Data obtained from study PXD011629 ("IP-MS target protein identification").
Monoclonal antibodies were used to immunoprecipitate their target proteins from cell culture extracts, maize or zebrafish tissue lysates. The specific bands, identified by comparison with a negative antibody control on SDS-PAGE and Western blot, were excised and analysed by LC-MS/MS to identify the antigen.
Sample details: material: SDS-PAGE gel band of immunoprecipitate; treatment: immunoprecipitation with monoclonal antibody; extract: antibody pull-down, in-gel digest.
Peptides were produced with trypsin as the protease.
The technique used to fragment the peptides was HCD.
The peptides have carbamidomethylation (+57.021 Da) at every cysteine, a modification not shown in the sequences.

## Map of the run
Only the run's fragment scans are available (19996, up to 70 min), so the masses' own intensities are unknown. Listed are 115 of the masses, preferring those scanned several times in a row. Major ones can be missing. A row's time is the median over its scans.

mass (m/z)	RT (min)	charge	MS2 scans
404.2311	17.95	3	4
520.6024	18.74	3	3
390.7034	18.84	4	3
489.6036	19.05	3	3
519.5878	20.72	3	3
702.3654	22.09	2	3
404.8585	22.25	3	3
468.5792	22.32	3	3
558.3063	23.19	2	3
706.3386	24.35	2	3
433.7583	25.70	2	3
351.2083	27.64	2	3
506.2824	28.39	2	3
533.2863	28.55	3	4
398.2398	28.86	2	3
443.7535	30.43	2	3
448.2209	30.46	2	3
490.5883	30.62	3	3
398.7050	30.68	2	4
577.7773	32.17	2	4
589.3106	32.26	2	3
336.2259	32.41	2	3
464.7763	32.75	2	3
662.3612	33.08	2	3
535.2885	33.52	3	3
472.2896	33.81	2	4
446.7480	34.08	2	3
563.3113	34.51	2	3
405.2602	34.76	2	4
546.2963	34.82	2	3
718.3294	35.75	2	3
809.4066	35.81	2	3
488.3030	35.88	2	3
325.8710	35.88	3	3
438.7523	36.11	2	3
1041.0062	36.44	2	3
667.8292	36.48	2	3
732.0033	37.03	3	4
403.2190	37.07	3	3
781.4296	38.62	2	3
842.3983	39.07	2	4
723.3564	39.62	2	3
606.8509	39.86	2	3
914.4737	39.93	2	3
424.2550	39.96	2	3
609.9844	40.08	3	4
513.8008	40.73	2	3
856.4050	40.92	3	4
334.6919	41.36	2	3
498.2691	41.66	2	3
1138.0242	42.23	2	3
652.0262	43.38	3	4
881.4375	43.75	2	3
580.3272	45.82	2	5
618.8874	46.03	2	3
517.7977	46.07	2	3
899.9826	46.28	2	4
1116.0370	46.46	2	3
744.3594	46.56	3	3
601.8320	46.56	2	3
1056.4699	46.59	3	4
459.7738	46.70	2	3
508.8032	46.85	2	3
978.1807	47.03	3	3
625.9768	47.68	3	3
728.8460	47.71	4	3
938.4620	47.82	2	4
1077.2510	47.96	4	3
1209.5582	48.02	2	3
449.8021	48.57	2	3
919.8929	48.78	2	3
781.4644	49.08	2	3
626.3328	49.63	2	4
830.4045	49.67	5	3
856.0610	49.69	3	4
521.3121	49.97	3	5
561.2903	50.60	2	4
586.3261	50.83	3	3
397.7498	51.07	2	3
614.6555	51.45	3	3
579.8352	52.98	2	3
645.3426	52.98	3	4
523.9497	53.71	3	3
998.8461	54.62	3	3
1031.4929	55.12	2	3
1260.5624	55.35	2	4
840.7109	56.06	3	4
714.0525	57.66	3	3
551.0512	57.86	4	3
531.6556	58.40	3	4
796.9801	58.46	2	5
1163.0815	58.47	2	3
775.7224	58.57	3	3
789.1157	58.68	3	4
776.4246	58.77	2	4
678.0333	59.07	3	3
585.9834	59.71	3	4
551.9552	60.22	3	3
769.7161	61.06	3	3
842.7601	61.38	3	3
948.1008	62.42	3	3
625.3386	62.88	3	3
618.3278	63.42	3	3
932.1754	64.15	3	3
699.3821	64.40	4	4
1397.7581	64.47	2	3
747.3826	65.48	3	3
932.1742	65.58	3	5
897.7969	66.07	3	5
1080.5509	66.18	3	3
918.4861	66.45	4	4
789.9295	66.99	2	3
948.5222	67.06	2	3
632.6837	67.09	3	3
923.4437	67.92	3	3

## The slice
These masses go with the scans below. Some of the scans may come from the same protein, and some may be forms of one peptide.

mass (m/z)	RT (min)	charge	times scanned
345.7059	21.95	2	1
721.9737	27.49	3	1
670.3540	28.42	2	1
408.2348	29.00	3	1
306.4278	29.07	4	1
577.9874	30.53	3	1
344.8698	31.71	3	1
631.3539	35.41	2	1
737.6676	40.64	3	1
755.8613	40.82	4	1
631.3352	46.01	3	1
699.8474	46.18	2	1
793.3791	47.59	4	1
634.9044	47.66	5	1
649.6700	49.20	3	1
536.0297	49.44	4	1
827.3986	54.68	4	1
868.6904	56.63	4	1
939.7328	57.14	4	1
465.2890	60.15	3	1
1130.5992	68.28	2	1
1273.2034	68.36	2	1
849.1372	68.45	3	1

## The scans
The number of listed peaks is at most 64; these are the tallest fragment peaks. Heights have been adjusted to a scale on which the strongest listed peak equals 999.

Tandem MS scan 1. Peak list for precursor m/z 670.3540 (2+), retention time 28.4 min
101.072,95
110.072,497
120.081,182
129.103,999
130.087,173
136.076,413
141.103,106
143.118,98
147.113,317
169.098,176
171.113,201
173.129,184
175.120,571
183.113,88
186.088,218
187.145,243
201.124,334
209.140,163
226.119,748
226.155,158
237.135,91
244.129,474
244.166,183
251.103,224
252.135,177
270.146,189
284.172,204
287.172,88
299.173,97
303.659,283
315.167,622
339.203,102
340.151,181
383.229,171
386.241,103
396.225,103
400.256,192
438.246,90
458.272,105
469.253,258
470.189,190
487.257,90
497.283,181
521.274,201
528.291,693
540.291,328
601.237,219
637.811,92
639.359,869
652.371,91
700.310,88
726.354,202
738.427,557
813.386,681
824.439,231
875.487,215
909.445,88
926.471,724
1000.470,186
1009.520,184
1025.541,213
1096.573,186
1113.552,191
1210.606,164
Best match: GSVAVLSAEQNHK (confidence 0.99)
Fragment ions: 101.07 -> immonium Q, 110.07 -> immonium H, 129.10 -> y1-H2O, 130.09 -> y1-NH3, 147.11 -> y1, 226.12 -> b3-H2O, 244.13 -> b3, 284.17 -> y2, 287.17 -> a4, 315.17 -> b4, 396.23 -> b5-H2O, 726.35 -> y6, 813.39 -> y7, 909.45 -> y8-NH3, 926.47 -> y8, 1025.54 -> y9, 1096.57 -> y10

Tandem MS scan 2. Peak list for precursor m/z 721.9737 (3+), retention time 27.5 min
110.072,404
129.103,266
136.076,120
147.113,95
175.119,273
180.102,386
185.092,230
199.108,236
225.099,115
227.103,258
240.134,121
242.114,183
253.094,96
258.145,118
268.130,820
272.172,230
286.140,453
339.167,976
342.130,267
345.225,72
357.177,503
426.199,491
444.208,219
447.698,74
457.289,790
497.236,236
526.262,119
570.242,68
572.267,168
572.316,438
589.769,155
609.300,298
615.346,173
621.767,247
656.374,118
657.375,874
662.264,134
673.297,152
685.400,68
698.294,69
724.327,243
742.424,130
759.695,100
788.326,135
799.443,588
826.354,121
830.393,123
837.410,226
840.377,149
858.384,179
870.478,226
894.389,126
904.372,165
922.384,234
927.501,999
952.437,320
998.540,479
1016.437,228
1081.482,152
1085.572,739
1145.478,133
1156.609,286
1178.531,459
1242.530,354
Best match: LM[+15.9949]DHGQSHPEDIDM[+15.9949]YSTR (confidence 0.99)
Fragment ions: 110.07 -> immonium H, 136.08 -> immonium Y, 175.12 -> y1, 526.26 -> y4, 589.77 -> y10-CH4SO²⁺, 609.30 -> y5-CH4SO, 621.77 -> y10²⁺, 673.30 -> y5, 698.29 -> b6, 724.33 -> y6-CH4SO, 788.33 -> y6, 826.35 -> y14²⁺, 837.41 -> y7-CH4SO, 858.38 -> b8-CH4SO, 894.39 -> a8, 904.37 -> b8-H2O, 922.38 -> b8, 952.44 -> y8-CH4SO, 1016.44 -> y8, 1081.48 -> y9-CH4SO, 1145.48 -> y9, 1178.53 -> y10-CH4SO, 1242.53 -> y10

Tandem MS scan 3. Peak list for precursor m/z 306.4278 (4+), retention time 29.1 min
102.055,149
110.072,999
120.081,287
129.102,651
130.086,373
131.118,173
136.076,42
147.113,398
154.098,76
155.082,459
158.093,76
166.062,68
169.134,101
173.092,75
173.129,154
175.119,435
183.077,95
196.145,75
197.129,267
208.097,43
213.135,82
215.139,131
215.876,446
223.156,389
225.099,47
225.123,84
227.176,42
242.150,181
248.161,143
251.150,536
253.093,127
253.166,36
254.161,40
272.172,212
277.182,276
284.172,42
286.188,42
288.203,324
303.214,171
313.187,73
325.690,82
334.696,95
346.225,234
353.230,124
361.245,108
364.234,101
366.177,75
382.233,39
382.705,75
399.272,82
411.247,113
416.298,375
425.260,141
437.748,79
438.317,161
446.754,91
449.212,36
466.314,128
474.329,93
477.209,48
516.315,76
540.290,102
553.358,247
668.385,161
Best match: LQAELDHLRK (confidence 0.99)
Fragment ions: 102.06 -> immonium E, 110.07 -> immonium H, 129.10 -> y1-H2O, 130.09 -> y1-NH3, 147.11 -> y1, 225.12 -> b2-NH3, 242.15 -> b2, 277.18 -> y4²⁺, 286.19 -> y2-NH3, 303.21 -> y2, 313.19 -> b3, 325.69 -> y5-H2O²⁺, 334.70 -> y5²⁺, 366.18 -> internal LDH, 382.23 -> y6-H2O²⁺, 399.27 -> y3-NH3, 416.30 -> y3, 446.75 -> y7-H2O²⁺, 553.36 -> y4, 668.39 -> y5

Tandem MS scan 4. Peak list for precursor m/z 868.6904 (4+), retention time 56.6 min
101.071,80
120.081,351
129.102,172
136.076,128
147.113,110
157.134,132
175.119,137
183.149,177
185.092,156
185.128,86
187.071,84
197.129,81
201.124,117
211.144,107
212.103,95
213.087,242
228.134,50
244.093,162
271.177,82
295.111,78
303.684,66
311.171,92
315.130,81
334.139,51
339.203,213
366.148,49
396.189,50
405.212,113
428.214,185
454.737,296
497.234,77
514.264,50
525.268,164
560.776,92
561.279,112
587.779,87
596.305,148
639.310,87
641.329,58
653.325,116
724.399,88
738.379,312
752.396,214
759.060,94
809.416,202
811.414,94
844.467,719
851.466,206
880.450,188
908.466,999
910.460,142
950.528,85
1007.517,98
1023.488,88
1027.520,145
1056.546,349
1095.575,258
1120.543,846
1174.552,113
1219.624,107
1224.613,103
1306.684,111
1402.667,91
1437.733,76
Best match: ALQDPNVAAFM[+15.9949]VEPIQGEAGVVVPDPGYLM[+15.9949]GVR (confidence 0.99)
Fragment ions: 101.07 -> immonium Q, 120.08 -> immonium F, 136.08 -> immonium Y, 157.13 -> a2, 175.12 -> y1, 183.15 -> internal PI-CO, 185.09 -> internal DP-CO, 185.13 -> b2, 187.07 -> internal GE, 197.13 -> internal VP, 211.14 -> internal PI, 212.10 -> internal PN, 213.09 -> internal DP, 228.13 -> internal AGV, 244.09 -> internal QD, 295.11 -> internal FM[+15.9949], 311.17 -> internal PNV, 315.13 -> internal QGE, 339.20 -> internal PIQ, 366.15 -> internal AFM[+15.9949], 428.21 -> b4, 454.74 -> y8²⁺, 525.27 -> b5, 560.78 -> y10²⁺, 561.28 -> y10²⁺ M+1, 596.31 -> internal PIQGEA, 639.31 -> b6, 738.38 -> b7, 809.42 -> b8, 811.41 -> y7, 844.47 -> y8-CH4SO, 880.45 -> b9, 908.47 -> y8, 1023.49 -> y9, 1027.52 -> b10, 1056.55 -> y10-CH4SO, 1120.54 -> y10, 1174.55 -> b11, 1219.62 -> y11, 1402.67 -> b13

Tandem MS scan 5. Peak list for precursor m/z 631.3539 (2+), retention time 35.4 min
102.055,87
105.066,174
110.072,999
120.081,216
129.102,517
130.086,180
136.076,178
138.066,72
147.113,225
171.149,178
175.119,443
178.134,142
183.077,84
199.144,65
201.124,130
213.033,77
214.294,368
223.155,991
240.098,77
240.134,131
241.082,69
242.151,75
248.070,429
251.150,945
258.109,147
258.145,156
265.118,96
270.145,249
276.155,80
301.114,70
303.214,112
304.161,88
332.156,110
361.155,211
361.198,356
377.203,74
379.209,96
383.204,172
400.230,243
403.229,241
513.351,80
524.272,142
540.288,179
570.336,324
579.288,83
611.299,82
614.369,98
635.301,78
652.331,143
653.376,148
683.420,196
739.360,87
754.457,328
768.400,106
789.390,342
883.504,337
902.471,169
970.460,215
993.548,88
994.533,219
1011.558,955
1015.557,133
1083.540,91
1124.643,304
Best match: HLQEALGLPAGR (confidence 0.99)
Fragment ions: 102.06 -> immonium E, 110.07 -> immonium H, 175.12 -> y1, 223.16 -> a2, 240.10 -> internal QE-H2O, 242.15 -> internal LQ, 251.15 -> b2, 258.11 -> internal QE, 361.20 -> b3-H2O, 379.21 -> b3, 383.20 -> y4-NH3, 400.23 -> y4, 570.34 -> y6, 579.29 -> b5, 683.42 -> y7, 754.46 -> y8, 883.50 -> y9, 993.55 -> y10-H2O, 994.53 -> y10-NH3, 1011.56 -> y10, 1124.64 -> y11
Apparently also in the isolation window: SCLLHQFTEK [z=2] - 147.11 -> y1, 248.07 -> b2, 276.16 -> y2, 361.16 -> b3, 377.20 -> y3, 524.27 -> y4, 611.30 -> b5, 652.33 -> y5, 739.36 -> b6, 789.39 -> y6, 902.47 -> y7, 1015.56 -> y8

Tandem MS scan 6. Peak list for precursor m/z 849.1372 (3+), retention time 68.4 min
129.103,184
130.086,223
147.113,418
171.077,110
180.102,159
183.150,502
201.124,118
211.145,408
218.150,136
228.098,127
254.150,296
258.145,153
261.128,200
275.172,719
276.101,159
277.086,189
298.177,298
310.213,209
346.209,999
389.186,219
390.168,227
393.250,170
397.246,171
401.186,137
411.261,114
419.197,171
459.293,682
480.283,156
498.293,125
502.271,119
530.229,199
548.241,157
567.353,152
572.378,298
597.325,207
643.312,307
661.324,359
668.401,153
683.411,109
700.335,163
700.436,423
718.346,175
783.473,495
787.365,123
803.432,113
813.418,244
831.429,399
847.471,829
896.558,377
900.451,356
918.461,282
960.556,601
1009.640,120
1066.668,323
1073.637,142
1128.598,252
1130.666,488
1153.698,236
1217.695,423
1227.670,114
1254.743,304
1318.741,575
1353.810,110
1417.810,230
Best match: GTLM[+15.9949]ELGISPIVTSGLIM[+15.9949]QLLAGAK (confidence 0.99)
Fragment ions: 129.10 -> y1-H2O, 130.09 -> y1-NH3, 147.11 -> y1, 183.15 -> internal PI-CO, 201.12 -> y2-NH3, 211.15 -> internal PI, 218.15 -> y2, 254.15 -> b3-H2O, 258.15 -> y3-NH3, 261.13 -> internal LM[+15.9949], 275.17 -> y3, 276.10 -> internal M[+15.9949]Q, 277.09 -> internal M[+15.9949]E, 298.18 -> internal ISP, 310.21 -> internal PIV, 346.21 -> y4, 389.19 -> internal IM[+15.9949]Q, 390.17 -> internal LM[+15.9949]E, 397.25 -> internal SPIV, 401.19 -> b4-H2O, 411.26 -> internal ISPI, 419.20 -> b4, 459.29 -> y5, 498.29 -> internal PIVTS, 502.27 -> internal LIM[+15.9949]Q, 530.23 -> b5-H2O, 548.24 -> b5, 572.38 -> y6, 597.33 -> b6-CH4SO, 643.31 -> b6-H2O, 661.32 -> b6, 683.41 -> y7-NH3, 700.34 -> b7-H2O, 700.44 -> y7, 718.35 -> b7, 783.47 -> y8-CH4SO, 803.43 -> a8, 813.42 -> b8-H2O, 831.43 -> b8, 847.47 -> y8, 896.56 -> y9-CH4SO, 900.45 -> b9-H2O, 918.46 -> b9, 960.56 -> y9, 1009.64 -> y10-CH4SO, 1066.67 -> y11-CH4SO, 1073.64 -> y10, 1128.60 -> b11, 1130.67 -> y11, 1153.70 -> y12-CH4SO, 1217.70 -> y12, 1227.67 -> b12, 1254.74 -> y13-CH4SO, 1318.74 -> y13, 1353.81 -> y14-CH4SO, 1417.81 -> y14

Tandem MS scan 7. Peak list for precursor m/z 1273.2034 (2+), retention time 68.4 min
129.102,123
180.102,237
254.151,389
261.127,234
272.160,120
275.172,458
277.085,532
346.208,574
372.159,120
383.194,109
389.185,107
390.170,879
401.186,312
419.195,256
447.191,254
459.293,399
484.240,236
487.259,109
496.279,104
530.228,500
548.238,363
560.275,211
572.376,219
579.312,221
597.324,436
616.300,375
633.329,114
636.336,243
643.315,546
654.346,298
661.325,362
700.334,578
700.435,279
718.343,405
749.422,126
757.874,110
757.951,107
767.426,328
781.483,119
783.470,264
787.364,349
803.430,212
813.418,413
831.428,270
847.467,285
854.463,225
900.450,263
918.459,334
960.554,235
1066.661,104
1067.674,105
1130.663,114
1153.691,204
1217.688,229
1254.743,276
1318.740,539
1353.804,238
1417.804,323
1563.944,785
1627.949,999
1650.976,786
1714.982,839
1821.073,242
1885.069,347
Same neutral mass as scan 6, at another charge and at about the same time. Shared peaks include that scan's y6, y7, y8, y9, y11, y12, y13 and y14.
Best match: GTLM[+15.9949]ELGISPIVTSGLIM[+15.9949]QLLAGAK (confidence 0.99)
Fragment ions: 129.10 -> y1-H2O, 254.15 -> b3-H2O, 261.13 -> internal LM[+15.9949], 272.16 -> b3, 275.17 -> y3, 277.09 -> internal M[+15.9949]E, 346.21 -> y4, 372.16 -> internal LM[+15.9949]E-H2O, 389.19 -> internal IM[+15.9949]Q, 390.17 -> internal LM[+15.9949]E, 401.19 -> b4-H2O, 419.20 -> b4, 447.19 -> internal M[+15.9949]ELG, 459.29 -> y5, 484.24 -> b5-CH4SO, 530.23 -> b5-H2O, 548.24 -> b5, 572.38 -> y6, 597.32 -> b6-CH4SO, 633.33 -> a6, 643.32 -> b6-H2O, 654.35 -> b7-CH4SO, 661.33 -> b6, 700.33 -> b7-H2O, 700.44 -> y7, 718.34 -> b7, 767.43 -> b8-CH4SO, 783.47 -> y8-CH4SO, 803.43 -> a8, 813.42 -> b8-H2O, 831.43 -> b8, 847.47 -> y8, 854.46 -> b9-CH4SO, 900.45 -> b9-H2O, 918.46 -> b9, 960.55 -> y9, 1066.66 -> y11-CH4SO, 1130.66 -> y11, 1153.69 -> y12-CH4SO, 1217.69 -> y12, 1254.74 -> y13-CH4SO, 1318.74 -> y13, 1353.80 -> y14-CH4SO, 1417.80 -> y14, 1563.94 -> y16-CH4SO, 1627.95 -> y16, 1650.98 -> y17-CH4SO, 1714.98 -> y17, 1821.07 -> y19-CH4SO, 1885.07 -> y19

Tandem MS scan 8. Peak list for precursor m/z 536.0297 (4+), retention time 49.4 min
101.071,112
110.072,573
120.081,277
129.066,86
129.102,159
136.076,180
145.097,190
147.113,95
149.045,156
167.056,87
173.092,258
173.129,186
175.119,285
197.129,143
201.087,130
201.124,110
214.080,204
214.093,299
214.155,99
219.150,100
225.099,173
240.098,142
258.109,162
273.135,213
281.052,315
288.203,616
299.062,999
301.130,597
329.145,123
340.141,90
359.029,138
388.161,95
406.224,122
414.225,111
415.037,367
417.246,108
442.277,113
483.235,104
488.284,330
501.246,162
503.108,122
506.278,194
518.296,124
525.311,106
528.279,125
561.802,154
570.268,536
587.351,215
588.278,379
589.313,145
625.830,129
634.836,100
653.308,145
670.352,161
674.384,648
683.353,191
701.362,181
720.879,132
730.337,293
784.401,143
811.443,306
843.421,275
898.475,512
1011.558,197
Best match: HYSLSLTAEQLSHSVAELR (confidence 0.99)
Fragment ions: 101.07 -> immonium Q, 110.07 -> immonium H, 136.08 -> immonium Y, 145.10 -> internal TA-CO, 173.09 -> internal TA, 173.13 -> internal SL-CO, 175.12 -> y1, 201.09 -> internal AE, 201.12 -> internal SL, 225.10 -> internal SH, 240.10 -> internal EQ-H2O, 258.11 -> internal EQ, 273.14 -> a2, 288.20 -> y2, 301.13 -> b2, 329.15 -> internal AEQ, 388.16 -> b3, 406.22 -> y7²⁺, 417.25 -> y3, 483.24 -> b4-H2O, 488.28 -> y4, 501.25 -> b4, 506.28 -> y9²⁺, 561.80 -> y10-NH3²⁺, 570.27 -> b5-H2O, 587.35 -> y5, 588.28 -> b5, 625.83 -> y11-H2O²⁺, 634.84 -> y11²⁺, 670.35 -> y12²⁺, 674.38 -> y6, 683.35 -> b6-H2O, 701.36 -> b6, 720.88 -> y13²⁺, 784.40 -> b7-H2O, 811.44 -> y7, 898.48 -> y8, 1011.56 -> y9

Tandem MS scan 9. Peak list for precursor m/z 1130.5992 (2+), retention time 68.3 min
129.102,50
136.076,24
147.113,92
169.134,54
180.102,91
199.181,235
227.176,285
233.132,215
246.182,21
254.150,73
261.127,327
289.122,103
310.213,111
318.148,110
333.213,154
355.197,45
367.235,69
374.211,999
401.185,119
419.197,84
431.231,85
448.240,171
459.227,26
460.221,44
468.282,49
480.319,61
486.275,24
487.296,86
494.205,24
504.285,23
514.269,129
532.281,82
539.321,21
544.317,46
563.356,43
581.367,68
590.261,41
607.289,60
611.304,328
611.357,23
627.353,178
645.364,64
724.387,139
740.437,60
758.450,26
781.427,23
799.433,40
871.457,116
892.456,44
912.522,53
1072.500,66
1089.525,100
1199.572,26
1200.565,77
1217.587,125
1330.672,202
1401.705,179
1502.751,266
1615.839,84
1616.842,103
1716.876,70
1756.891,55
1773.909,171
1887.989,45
Best match: IIM[+15.9949]IGTLTALQW[+31.9898]FIYDSVK (confidence 0.90)
Fragment ions: 129.10 -> y1-H2O, 136.08 -> immonium Y, 147.11 -> y1, 199.18 -> a2, 227.18 -> b2, 233.13 -> internal IM[+15.9949]-CO, 246.18 -> y2, 261.13 -> internal IM[+15.9949], 310.21 -> b3-CH4SO, 318.15 -> internal M[+15.9949]IG, 333.21 -> y3, 374.21 -> b3, 419.20 -> internal M[+15.9949]IGT, 431.23 -> internal IM[+15.9949]IG, 448.24 -> y4, 460.22 -> internal LQW[+31.9898], 480.32 -> b5-CH4SO, 487.30 -> b4, 494.21 -> internal QW[+31.9898]F, 544.32 -> b5, 581.37 -> b6-CH4SO, 607.29 -> internal LQW[+31.9898]F, 611.30 -> y5, 627.35 -> b6-H2O, 645.36 -> b6, 724.39 -> y6, 740.44 -> b7-H2O, 758.45 -> b7, 871.46 -> y7, 912.52 -> b9-H2O, 1072.50 -> y8-NH3, 1089.53 -> y8, 1199.57 -> y9-H2O, 1200.57 -> y9-NH3, 1217.59 -> y9, 1330.67 -> y10, 1401.71 -> y11, 1502.75 -> y12, 1615.84 -> y13, 1616.84 -> y13 M+1, 1716.88 -> y14, 1756.89 -> y15-NH3, 1773.91 -> y15

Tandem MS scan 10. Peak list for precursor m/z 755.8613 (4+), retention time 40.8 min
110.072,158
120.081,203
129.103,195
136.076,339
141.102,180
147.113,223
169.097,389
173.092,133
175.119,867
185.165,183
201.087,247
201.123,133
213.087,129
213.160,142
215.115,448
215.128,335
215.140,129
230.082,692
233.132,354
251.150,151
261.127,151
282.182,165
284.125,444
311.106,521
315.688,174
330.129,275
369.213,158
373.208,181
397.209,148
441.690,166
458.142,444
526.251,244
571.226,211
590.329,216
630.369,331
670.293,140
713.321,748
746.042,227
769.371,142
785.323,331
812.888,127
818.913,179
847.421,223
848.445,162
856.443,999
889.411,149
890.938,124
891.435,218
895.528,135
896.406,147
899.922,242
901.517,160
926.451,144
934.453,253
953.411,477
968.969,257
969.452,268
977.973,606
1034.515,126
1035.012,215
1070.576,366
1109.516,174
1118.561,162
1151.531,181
Best match: YM[+15.9949]M[+15.9949]IVDPAISSSGPAGSYRPYDEGLRR (confidence 0.99)
Fragment ions: 136.08 -> immonium Y, 175.12 -> y1, 282.18 -> internal PAI, 284.13 -> internal DPA, 311.11 -> b2, 315.69 -> y5²⁺, 369.21 -> internal PAIS, 397.21 -> internal DPAI, 458.14 -> b3, 571.23 -> b4, 630.37 -> y5, 670.29 -> b5, 746.04 -> y21³⁺, 785.32 -> b6, 818.91 -> y14²⁺, 847.42 -> y15²⁺, 889.41 -> b8-CH4SO, 890.94 -> y16²⁺, 891.44 -> y7-NH3, 934.45 -> y17²⁺, 953.41 -> b8, 968.97 -> y18-H2O²⁺, 969.45 -> y18-NH3²⁺, 977.97 -> y18²⁺, 1034.52 -> y19²⁺, 1035.01 -> y19²⁺ M+1, 1118.56 -> y21²⁺

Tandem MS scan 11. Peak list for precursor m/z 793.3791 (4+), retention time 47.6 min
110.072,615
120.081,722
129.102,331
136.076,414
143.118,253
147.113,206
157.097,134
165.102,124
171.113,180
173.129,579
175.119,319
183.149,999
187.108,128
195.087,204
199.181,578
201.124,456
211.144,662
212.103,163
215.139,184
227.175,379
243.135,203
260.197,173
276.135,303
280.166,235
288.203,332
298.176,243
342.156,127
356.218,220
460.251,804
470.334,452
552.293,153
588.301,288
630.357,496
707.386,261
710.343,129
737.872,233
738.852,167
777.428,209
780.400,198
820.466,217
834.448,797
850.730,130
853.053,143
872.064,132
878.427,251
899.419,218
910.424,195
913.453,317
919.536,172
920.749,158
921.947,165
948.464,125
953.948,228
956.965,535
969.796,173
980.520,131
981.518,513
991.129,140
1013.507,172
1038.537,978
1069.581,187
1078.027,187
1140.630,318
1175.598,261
Best match: ISPLFGHLDM[+15.9949]HSGAQSGPM[+15.9949]HGFGFGLPTSR (confidence 0.99)
Fragment ions: 110.07 -> immonium H, 120.08 -> immonium F, 143.12 -> internal GL-CO, 171.11 -> internal GL, 173.13 -> a2, 175.12 -> y1, 183.15 -> internal PL-CO, 195.09 -> internal GH, 201.12 -> b2, 211.14 -> internal PL, 280.17 -> b3-H2O, 298.18 -> b3, 342.16 -> internal FGH, 460.25 -> y4, 552.29 -> internal PLFGH, 588.30 -> y11²⁺, 630.36 -> y6, 710.34 -> y13²⁺, 738.85 -> y14²⁺, 777.43 -> y7, 834.45 -> y8, 878.43 -> y18-CH4SO²⁺, 910.42 -> y18²⁺, 920.75 -> y26³⁺, 921.95 -> y19-CH4SO²⁺, 953.95 -> y19²⁺, 980.52 -> b9, 981.52 -> y9, 1038.54 -> y10, 1175.60 -> y11

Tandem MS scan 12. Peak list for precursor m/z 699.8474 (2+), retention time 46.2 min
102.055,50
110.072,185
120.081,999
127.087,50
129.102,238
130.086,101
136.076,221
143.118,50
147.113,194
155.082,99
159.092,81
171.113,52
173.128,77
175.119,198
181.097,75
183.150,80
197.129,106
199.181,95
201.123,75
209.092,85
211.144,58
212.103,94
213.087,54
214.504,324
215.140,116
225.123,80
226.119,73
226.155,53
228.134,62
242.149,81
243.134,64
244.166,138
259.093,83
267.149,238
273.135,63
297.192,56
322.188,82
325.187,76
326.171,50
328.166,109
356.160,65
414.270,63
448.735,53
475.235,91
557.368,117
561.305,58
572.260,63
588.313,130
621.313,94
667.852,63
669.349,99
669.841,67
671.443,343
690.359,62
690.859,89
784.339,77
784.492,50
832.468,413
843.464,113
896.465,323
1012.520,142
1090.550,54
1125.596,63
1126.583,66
Best match: [-17.0265]-QPFFPTHM[+15.9949]GPIK (confidence 0.98)
Fragment ions: 110.07 -> immonium H, 120.08 -> immonium F, 129.10 -> y1-H2O, 130.09 -> y1-NH3, 147.11 -> y1, 181.10 -> a2, 209.09 -> b2, 328.17 -> a3, 356.16 -> b3, 414.27 -> y4, 448.74 -> y8²⁺, 561.31 -> y5, 667.85 -> parent-CH4SO²⁺, 832.47 -> y8-CH4SO, 896.47 -> y8

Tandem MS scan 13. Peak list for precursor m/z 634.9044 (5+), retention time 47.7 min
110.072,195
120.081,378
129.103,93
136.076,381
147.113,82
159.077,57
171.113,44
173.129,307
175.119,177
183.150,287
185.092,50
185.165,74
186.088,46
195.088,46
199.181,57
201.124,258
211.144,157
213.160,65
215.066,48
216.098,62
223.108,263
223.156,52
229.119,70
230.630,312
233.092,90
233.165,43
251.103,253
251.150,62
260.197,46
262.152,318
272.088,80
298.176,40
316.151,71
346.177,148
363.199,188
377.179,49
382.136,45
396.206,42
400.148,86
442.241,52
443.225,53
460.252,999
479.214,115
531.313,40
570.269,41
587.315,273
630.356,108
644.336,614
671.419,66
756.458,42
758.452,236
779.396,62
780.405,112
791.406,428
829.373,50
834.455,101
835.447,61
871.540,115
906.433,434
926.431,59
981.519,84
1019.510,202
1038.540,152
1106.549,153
The same neutral mass as scan 11, at another charge and at about the same time. Recurring here: that scan's b2, b3, y1, y4, y6, y8, y9 and y10.
Best match: ISPLFGHLDM[+15.9949]HSGAQSGPM[+15.9949]HGFGFGLPTSR (confidence 0.90)
Fragment ions: 110.07 -> immonium H, 120.08 -> immonium F, 173.13 -> a2, 175.12 -> y1, 201.12 -> b2, 216.10 -> internal SGA, 230.63 -> y4²⁺, 262.15 -> y2, 298.18 -> b3, 346.18 -> y3-NH3, 363.20 -> y3, 442.24 -> y4-H2O, 443.23 -> y4-NH3, 460.25 -> y4, 630.36 -> y6, 834.46 -> y8, 981.52 -> y9, 1038.54 -> y10

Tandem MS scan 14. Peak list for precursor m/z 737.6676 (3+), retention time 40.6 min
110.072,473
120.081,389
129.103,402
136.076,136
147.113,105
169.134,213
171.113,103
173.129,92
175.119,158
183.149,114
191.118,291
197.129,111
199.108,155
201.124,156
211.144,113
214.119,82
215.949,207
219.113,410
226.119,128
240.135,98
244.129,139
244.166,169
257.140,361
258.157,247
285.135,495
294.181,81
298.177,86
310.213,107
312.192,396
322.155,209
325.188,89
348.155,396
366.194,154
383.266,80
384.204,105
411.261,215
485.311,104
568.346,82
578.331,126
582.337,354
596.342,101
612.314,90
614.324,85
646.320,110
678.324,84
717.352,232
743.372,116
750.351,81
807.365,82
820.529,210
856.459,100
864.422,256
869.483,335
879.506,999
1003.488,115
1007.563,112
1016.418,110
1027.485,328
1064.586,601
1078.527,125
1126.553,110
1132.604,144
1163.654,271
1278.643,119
Best match: HFVLDECDKM[+15.9949]LEQLDM[+15.9949]R (confidence 0.99)
Fragment ions: 110.07 -> immonium H, 120.08 -> immonium F, 175.12 -> y1, 257.14 -> a2, 258.16 -> y2-CH4SO, 285.14 -> b2, 322.16 -> y2, 366.19 -> b3-H2O, 384.20 -> b3, 612.31 -> b5, 614.32 -> y5-CH4SO, 678.32 -> y5, 743.37 -> y6-CH4SO, 807.37 -> y6, 856.46 -> y7-CH4SO, 1003.49 -> y8-CH4SO, 1016.42 -> b8

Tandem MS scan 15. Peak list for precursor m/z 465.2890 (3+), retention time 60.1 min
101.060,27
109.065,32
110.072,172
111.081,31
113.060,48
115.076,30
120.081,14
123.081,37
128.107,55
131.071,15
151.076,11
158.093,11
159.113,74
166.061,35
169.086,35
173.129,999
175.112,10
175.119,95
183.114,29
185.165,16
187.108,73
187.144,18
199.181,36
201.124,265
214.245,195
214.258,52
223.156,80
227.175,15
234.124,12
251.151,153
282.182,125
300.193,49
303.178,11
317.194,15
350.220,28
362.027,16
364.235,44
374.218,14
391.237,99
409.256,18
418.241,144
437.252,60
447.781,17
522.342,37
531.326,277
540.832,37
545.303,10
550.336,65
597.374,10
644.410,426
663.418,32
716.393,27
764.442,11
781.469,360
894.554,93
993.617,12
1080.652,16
Best match: SLISVIHLITAAR (confidence 0.99)
Fragment ions: 110.07 -> immonium H, 158.09 -> y1-NH3, 159.11 -> internal SV-CO, 173.13 -> a2, 175.12 -> y1, 183.11 -> b2-H2O, 187.11 -> internal SV, 199.18 -> internal LI-CO, 201.12 -> b2, 223.16 -> internal IH-CO, 227.18 -> internal LI, 251.15 -> internal IH, 282.18 -> internal ISV-H2O, 300.19 -> internal ISV, 317.19 -> y3, 350.22 -> internal VIH, 364.24 -> internal IHL, 391.24 -> y7²⁺, 418.24 -> y4, 437.25 -> internal SVIH, 447.78 -> y8²⁺, 531.33 -> y5, 540.83 -> y10²⁺, 597.37 -> y11²⁺, 644.41 -> y6, 764.44 -> y7-NH3, 781.47 -> y7, 894.55 -> y8, 993.62 -> y9, 1080.65 -> y10

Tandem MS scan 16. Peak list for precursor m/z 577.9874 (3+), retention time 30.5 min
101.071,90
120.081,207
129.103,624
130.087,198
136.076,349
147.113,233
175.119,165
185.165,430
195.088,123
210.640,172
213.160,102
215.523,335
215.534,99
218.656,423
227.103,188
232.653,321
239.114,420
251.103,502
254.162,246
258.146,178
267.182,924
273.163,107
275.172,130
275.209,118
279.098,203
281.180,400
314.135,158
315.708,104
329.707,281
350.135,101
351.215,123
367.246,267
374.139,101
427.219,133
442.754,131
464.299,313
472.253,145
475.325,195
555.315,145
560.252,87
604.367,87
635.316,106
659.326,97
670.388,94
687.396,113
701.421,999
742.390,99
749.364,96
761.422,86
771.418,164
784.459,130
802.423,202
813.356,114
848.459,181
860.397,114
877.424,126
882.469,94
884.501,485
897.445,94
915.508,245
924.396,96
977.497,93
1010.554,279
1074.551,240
Best match: LPRPPPPEM[+15.9949]PESLKK (confidence 0.99)
Fragment ions: 129.10 -> y1-H2O, 130.09 -> y1-NH3, 147.11 -> y1, 175.12 -> b3-H2O²⁺, 232.65 -> b4²⁺, 275.21 -> y2, 281.18 -> b5²⁺, 314.14 -> internal PES, 329.71 -> b6²⁺, 351.22 -> y6²⁺, 367.25 -> b3, 374.14 -> internal PEM[+15.9949], 427.22 -> internal PESL, 442.75 -> b8²⁺, 464.30 -> b4, 475.33 -> y4, 555.32 -> internal PESLK, 604.37 -> y5, 701.42 -> y6, 784.46 -> y7-CH4SO, 848.46 -> y7, 884.50 -> b8, 977.50 -> y8, 1010.55 -> y9-CH4SO, 1074.55 -> y9

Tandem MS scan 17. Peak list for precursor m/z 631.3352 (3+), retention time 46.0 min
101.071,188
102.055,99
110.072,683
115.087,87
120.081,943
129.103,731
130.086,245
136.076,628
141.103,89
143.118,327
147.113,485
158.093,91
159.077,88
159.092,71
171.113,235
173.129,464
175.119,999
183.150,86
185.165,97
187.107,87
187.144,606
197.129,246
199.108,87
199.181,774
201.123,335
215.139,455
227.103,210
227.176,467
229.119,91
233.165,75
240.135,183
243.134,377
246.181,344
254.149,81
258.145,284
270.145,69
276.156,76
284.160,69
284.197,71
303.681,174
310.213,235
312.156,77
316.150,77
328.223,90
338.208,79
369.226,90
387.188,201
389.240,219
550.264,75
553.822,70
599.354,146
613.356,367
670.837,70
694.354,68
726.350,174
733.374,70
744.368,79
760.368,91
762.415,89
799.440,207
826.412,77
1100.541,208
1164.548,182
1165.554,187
Best match: ILTISTVGGSHYLLM[+15.9949]DR (confidence 0.90)
Fragment ions: 110.07 -> immonium H, 136.08 -> immonium Y, 158.09 -> y1-NH3, 175.12 -> y1, 199.18 -> a2, 227.18 -> b2, 240.14 -> internal TVG-H2O, 258.15 -> internal TVG, 310.21 -> b3-H2O, 328.22 -> b3, 550.26 -> y4, 599.35 -> y5-CH4SO, 694.35 -> y13-CH4SO²⁺, 726.35 -> y13²⁺, 762.42 -> y6-CH4SO, 826.41 -> y6, 1164.55 -> y10, 1165.55 -> y10 M+1

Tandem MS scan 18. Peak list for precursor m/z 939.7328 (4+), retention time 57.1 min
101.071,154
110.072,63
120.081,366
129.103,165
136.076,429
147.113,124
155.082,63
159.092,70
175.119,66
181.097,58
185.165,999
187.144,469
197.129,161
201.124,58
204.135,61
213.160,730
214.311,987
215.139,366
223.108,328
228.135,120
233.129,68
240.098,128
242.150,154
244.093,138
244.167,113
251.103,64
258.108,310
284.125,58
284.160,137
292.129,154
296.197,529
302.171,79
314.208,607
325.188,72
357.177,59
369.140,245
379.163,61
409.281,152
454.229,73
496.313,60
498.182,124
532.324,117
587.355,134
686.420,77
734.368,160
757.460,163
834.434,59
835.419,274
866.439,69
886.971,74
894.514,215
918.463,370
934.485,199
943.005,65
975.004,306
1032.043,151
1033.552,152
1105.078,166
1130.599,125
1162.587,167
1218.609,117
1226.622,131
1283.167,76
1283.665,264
Best match: VITLSYQEQELQDFLLSQM[+15.9949]SQHQVHAVQQLAK (confidence 0.90)
Fragment ions: 101.07 -> immonium Q, 110.07 -> immonium H, 120.08 -> immonium F, 129.10 -> y1-H2O, 136.08 -> immonium Y, 147.11 -> y1, 185.17 -> a2, 187.14 -> internal IT-CO, 197.13 -> internal IT-H2O, 201.12 -> y2-NH3, 213.16 -> b2, 215.14 -> internal IT, 223.11 -> internal SY-CO, 228.14 -> internal QV, 240.10 -> internal QE-H2O, 242.15 -> internal LQ, 244.09 -> internal QD, 251.10 -> internal SY, 258.11 -> internal QE, 284.16 -> internal TLS-H2O, 292.13 -> internal YQ, 296.20 -> b3-H2O, 302.17 -> internal TLS, 314.21 -> b3, 357.18 -> internal LQD, 379.16 -> internal SYQ, 409.28 -> b4-H2O, 496.31 -> b5-H2O, 587.36 -> y5, 686.42 -> y6, 757.46 -> y7, 866.44 -> y15-NH3²⁺, 894.51 -> y8, 918.46 -> y16²⁺, 934.49 -> b8, 943.01 -> y17-CH4SO²⁺, 975.00 -> y17²⁺, 1105.08 -> y19²⁺, 1130.60 -> y20-CH4SO²⁺, 1162.59 -> y20²⁺, 1226.62 -> y21²⁺, 1283.17 -> y22²⁺

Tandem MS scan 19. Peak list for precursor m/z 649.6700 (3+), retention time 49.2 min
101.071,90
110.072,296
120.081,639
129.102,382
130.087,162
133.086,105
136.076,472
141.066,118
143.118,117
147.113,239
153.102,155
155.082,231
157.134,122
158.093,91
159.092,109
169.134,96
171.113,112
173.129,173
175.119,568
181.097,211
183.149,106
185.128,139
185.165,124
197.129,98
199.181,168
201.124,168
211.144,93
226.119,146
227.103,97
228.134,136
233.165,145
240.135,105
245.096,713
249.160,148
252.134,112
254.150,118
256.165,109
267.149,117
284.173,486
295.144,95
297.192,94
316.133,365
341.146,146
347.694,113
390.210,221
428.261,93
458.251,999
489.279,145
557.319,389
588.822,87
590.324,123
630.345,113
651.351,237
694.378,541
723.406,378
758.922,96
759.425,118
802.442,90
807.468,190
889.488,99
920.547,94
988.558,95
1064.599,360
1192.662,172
Best match: ADPM[+15.9949]APGVQGSLLHVPWR (confidence 0.99)
Fragment ions: 101.07 -> immonium Q, 110.07 -> immonium H, 158.09 -> y1-NH3, 159.09 -> immonium W, 175.12 -> y1, 226.12 -> internal APG, 254.15 -> internal PGV, 316.13 -> internal PM[+15.9949]A, 347.69 -> y5²⁺, 458.25 -> y3, 557.32 -> y4, 694.38 -> y5, 723.41 -> y13²⁺, 758.92 -> y14²⁺, 759.43 -> y14²⁺ M+1, 807.47 -> y6, 920.55 -> y7, 1064.60 -> y9, 1192.66 -> y10

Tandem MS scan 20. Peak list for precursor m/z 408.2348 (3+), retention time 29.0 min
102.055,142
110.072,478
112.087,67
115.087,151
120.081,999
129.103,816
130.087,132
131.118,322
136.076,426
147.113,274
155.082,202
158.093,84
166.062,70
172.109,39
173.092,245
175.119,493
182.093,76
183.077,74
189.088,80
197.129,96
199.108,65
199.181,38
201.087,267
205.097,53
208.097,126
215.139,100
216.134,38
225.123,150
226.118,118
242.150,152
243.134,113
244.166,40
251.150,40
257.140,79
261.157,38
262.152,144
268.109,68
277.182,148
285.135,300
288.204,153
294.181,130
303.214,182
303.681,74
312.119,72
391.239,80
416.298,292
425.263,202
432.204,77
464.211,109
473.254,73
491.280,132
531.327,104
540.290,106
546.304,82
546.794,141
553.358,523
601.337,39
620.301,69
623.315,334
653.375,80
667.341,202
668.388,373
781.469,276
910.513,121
Same neutral mass as scan 3, at another charge and at about the same time. Recurring here: that scan's b2, y1, y2, y3, y4, y4²⁺ and y5.
Best match: LQAELDHLRK (confidence 0.99)
Fragment ions: 102.06 -> immonium E, 110.07 -> immonium H, 112.09 -> immonium R-NH3, 129.10 -> y1-H2O, 130.09 -> y1-NH3, 147.11 -> y1, 225.12 -> b2-NH3, 242.15 -> b2, 277.18 -> y4²⁺, 303.21 -> y2, 391.24 -> y6²⁺, 416.30 -> y3, 491.28 -> y8²⁺, 546.30 -> y9-H2O²⁺, 546.79 -> y9-NH3²⁺, 553.36 -> y4, 668.39 -> y5, 781.47 -> y6, 910.51 -> y7

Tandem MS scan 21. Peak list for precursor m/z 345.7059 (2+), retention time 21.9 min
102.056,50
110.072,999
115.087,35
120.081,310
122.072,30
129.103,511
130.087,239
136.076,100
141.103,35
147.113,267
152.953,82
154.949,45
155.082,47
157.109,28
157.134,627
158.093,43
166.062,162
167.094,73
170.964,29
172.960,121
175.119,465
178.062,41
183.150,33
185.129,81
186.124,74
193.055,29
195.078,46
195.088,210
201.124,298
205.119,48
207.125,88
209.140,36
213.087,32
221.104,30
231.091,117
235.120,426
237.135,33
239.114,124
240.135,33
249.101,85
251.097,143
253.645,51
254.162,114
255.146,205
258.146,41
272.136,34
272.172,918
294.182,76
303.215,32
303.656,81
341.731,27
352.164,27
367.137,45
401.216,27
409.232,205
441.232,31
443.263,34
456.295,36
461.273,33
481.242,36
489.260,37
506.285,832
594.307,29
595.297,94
Best match: no confident match

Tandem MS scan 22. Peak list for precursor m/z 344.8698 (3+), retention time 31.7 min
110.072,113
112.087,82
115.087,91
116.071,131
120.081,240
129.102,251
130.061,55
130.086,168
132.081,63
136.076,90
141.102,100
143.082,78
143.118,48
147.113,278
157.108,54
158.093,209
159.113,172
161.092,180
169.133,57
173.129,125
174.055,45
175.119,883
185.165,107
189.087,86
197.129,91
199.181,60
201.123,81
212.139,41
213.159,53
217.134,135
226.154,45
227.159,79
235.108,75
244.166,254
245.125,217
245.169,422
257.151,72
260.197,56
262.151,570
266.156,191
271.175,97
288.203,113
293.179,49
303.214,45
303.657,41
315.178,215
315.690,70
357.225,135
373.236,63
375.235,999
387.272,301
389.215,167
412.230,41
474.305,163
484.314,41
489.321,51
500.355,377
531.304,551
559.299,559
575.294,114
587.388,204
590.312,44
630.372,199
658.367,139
Best match: GTRPFVISR (confidence 0.99)
Fragment ions: 112.09 -> immonium R-NH3, 120.08 -> immonium F, 157.11 -> y1-H2O, 158.09 -> b3²⁺, 175.12 -> y1, 245.13 -> y2-NH3, 262.15 -> y2, 315.18 -> b3, 357.23 -> y3-H2O, 375.24 -> y3, 412.23 -> b4, 474.31 -> y4, 531.30 -> a5, 559.30 -> b5, 630.37 -> a6, 658.37 -> b6

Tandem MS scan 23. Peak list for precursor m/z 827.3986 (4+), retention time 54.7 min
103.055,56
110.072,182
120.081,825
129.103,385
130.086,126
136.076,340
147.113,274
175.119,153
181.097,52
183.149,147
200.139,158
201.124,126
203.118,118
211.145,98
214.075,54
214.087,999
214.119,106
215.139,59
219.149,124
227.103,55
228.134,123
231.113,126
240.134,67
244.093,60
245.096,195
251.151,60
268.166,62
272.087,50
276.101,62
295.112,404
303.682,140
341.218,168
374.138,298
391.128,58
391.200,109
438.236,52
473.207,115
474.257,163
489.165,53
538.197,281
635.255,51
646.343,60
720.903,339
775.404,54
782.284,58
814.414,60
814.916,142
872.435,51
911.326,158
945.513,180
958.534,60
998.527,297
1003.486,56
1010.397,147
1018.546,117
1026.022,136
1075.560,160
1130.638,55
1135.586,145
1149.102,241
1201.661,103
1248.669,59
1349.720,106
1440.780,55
Best match: FM[+15.9949]QDPM[+15.9949]EVFVDDETKLTLHGLQQYYVK (confidence 0.99)
Fragment ions: 110.07 -> immonium H, 120.08 -> immonium F, 129.10 -> y1-H2O, 130.09 -> y1-NH3, 136.08 -> immonium Y, 147.11 -> y1, 215.14 -> internal LT, 231.11 -> b2-CH4SO, 244.09 -> internal QD, 245.10 -> internal PM[+15.9949], 251.15 -> internal LH, 276.10 -> internal M[+15.9949]Q, 295.11 -> b2, 374.14 -> internal PM[+15.9949]E, 391.13 -> internal M[+15.9949]QD, 473.21 -> internal PM[+15.9949]EV, 489.17 -> internal DPM[+15.9949]E, 538.20 -> b4, 635.26 -> b5, 782.28 -> b6, 911.33 -> b7, 998.53 -> y8, 1010.40 -> b8, 1026.02 -> y17²⁺, 1075.56 -> y18²⁺, 1135.59 -> y9, 1149.10 -> y19²⁺, 1248.67 -> y10, 1349.72 -> y11

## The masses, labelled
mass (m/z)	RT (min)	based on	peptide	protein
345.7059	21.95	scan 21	unlabelled	-
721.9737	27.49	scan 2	LM[+15.9949]DHGQSHPEDIDM[+15.9949]YSTR	APOOL
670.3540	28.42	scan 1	GSVAVLSAEQNHK	GSE1
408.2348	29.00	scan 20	LQAELDHLRK	GSE1
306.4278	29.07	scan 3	LQAELDHLRK	GSE1
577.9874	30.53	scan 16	LPRPPPPEM[+15.9949]PESLKK	SLC25A3
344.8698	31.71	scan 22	GTRPFVISR	GAA
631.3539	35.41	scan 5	HLQEALGLPAGR	CLEC11A
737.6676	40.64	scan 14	HFVLDECDKM[+15.9949]LEQLDM[+15.9949]R	DDX39A
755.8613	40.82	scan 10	YM[+15.9949]M[+15.9949]IVDPAISSSGPAGSYRPYDEGLRR	GAA
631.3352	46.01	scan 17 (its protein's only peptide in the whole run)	ILTISTVGGSHYLLM[+15.9949]DR	UGT3A2 (rests on one peptide)
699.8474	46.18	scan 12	[-17.0265]-QPFFPTHM[+15.9949]GPIK	TAF1 (or a close relative)
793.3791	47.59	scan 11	ISPLFGHLDM[+15.9949]HSGAQSGPM[+15.9949]HGFGFGLPTSR	BCKDK
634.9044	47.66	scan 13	ISPLFGHLDM[+15.9949]HSGAQSGPM[+15.9949]HGFGFGLPTSR	BCKDK
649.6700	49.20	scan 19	ADPM[+15.9949]APGVQGSLLHVPWR	CHTF18
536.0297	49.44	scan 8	HYSLSLTAEQLSHSVAELR	GSE1
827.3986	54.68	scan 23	FM[+15.9949]QDPM[+15.9949]EVFVDDETKLTLHGLQQYYVK	DDX39A
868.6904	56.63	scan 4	ALQDPNVAAFM[+15.9949]VEPIQGEAGVVVPDPGYLM[+15.9949]GVR	OAT
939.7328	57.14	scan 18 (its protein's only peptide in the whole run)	VITLSYQEQELQDFLLSQM[+15.9949]SQHQVHAVQQLAK	MED17 (rests on one peptide)
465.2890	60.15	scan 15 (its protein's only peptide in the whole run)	SLISVIHLITAAR	CDIPT (rests on one peptide)
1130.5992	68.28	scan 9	IIM[+15.9949]IGTLTALQW[+31.9898]FIYDSVK	SLC25A3
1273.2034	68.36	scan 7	GTLM[+15.9949]ELGISPIVTSGLIM[+15.9949]QLLAGAK	SEC61A1 (or a close relative)
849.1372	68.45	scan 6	GTLM[+15.9949]ELGISPIVTSGLIM[+15.9949]QLLAGAK	SEC61A1 (or a close relative)

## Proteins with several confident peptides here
- Scans 1, 3, 8 and 20: 3 peptides of Genetic suppressor element 1 (GSE1, Q14687, Homo sapiens). These scans cover residues 1044-1056, 1158-1176 and 1189-1198 of its 1217 residues.
- Scans 9 and 16: 2 peptides of Solute carrier family 25 member 3 (SLC25A3, Q00325, Homo sapiens). These scans cover residues 319-337 and 342-356 of its 362 residues.
- Scans 10 and 22: 2 peptides of Lysosomal alpha-glucosidase (GAA, P10253, Homo sapiens). These scans cover residues 438-464 and 592-600 of its 952 residues.
- Scans 14 and 23: 2 peptides of ATP-dependent RNA helicase DDX39A (DDX39A, O00148, Homo sapiens). These scans cover residues 191-207 and 241-267 of its 427 residues.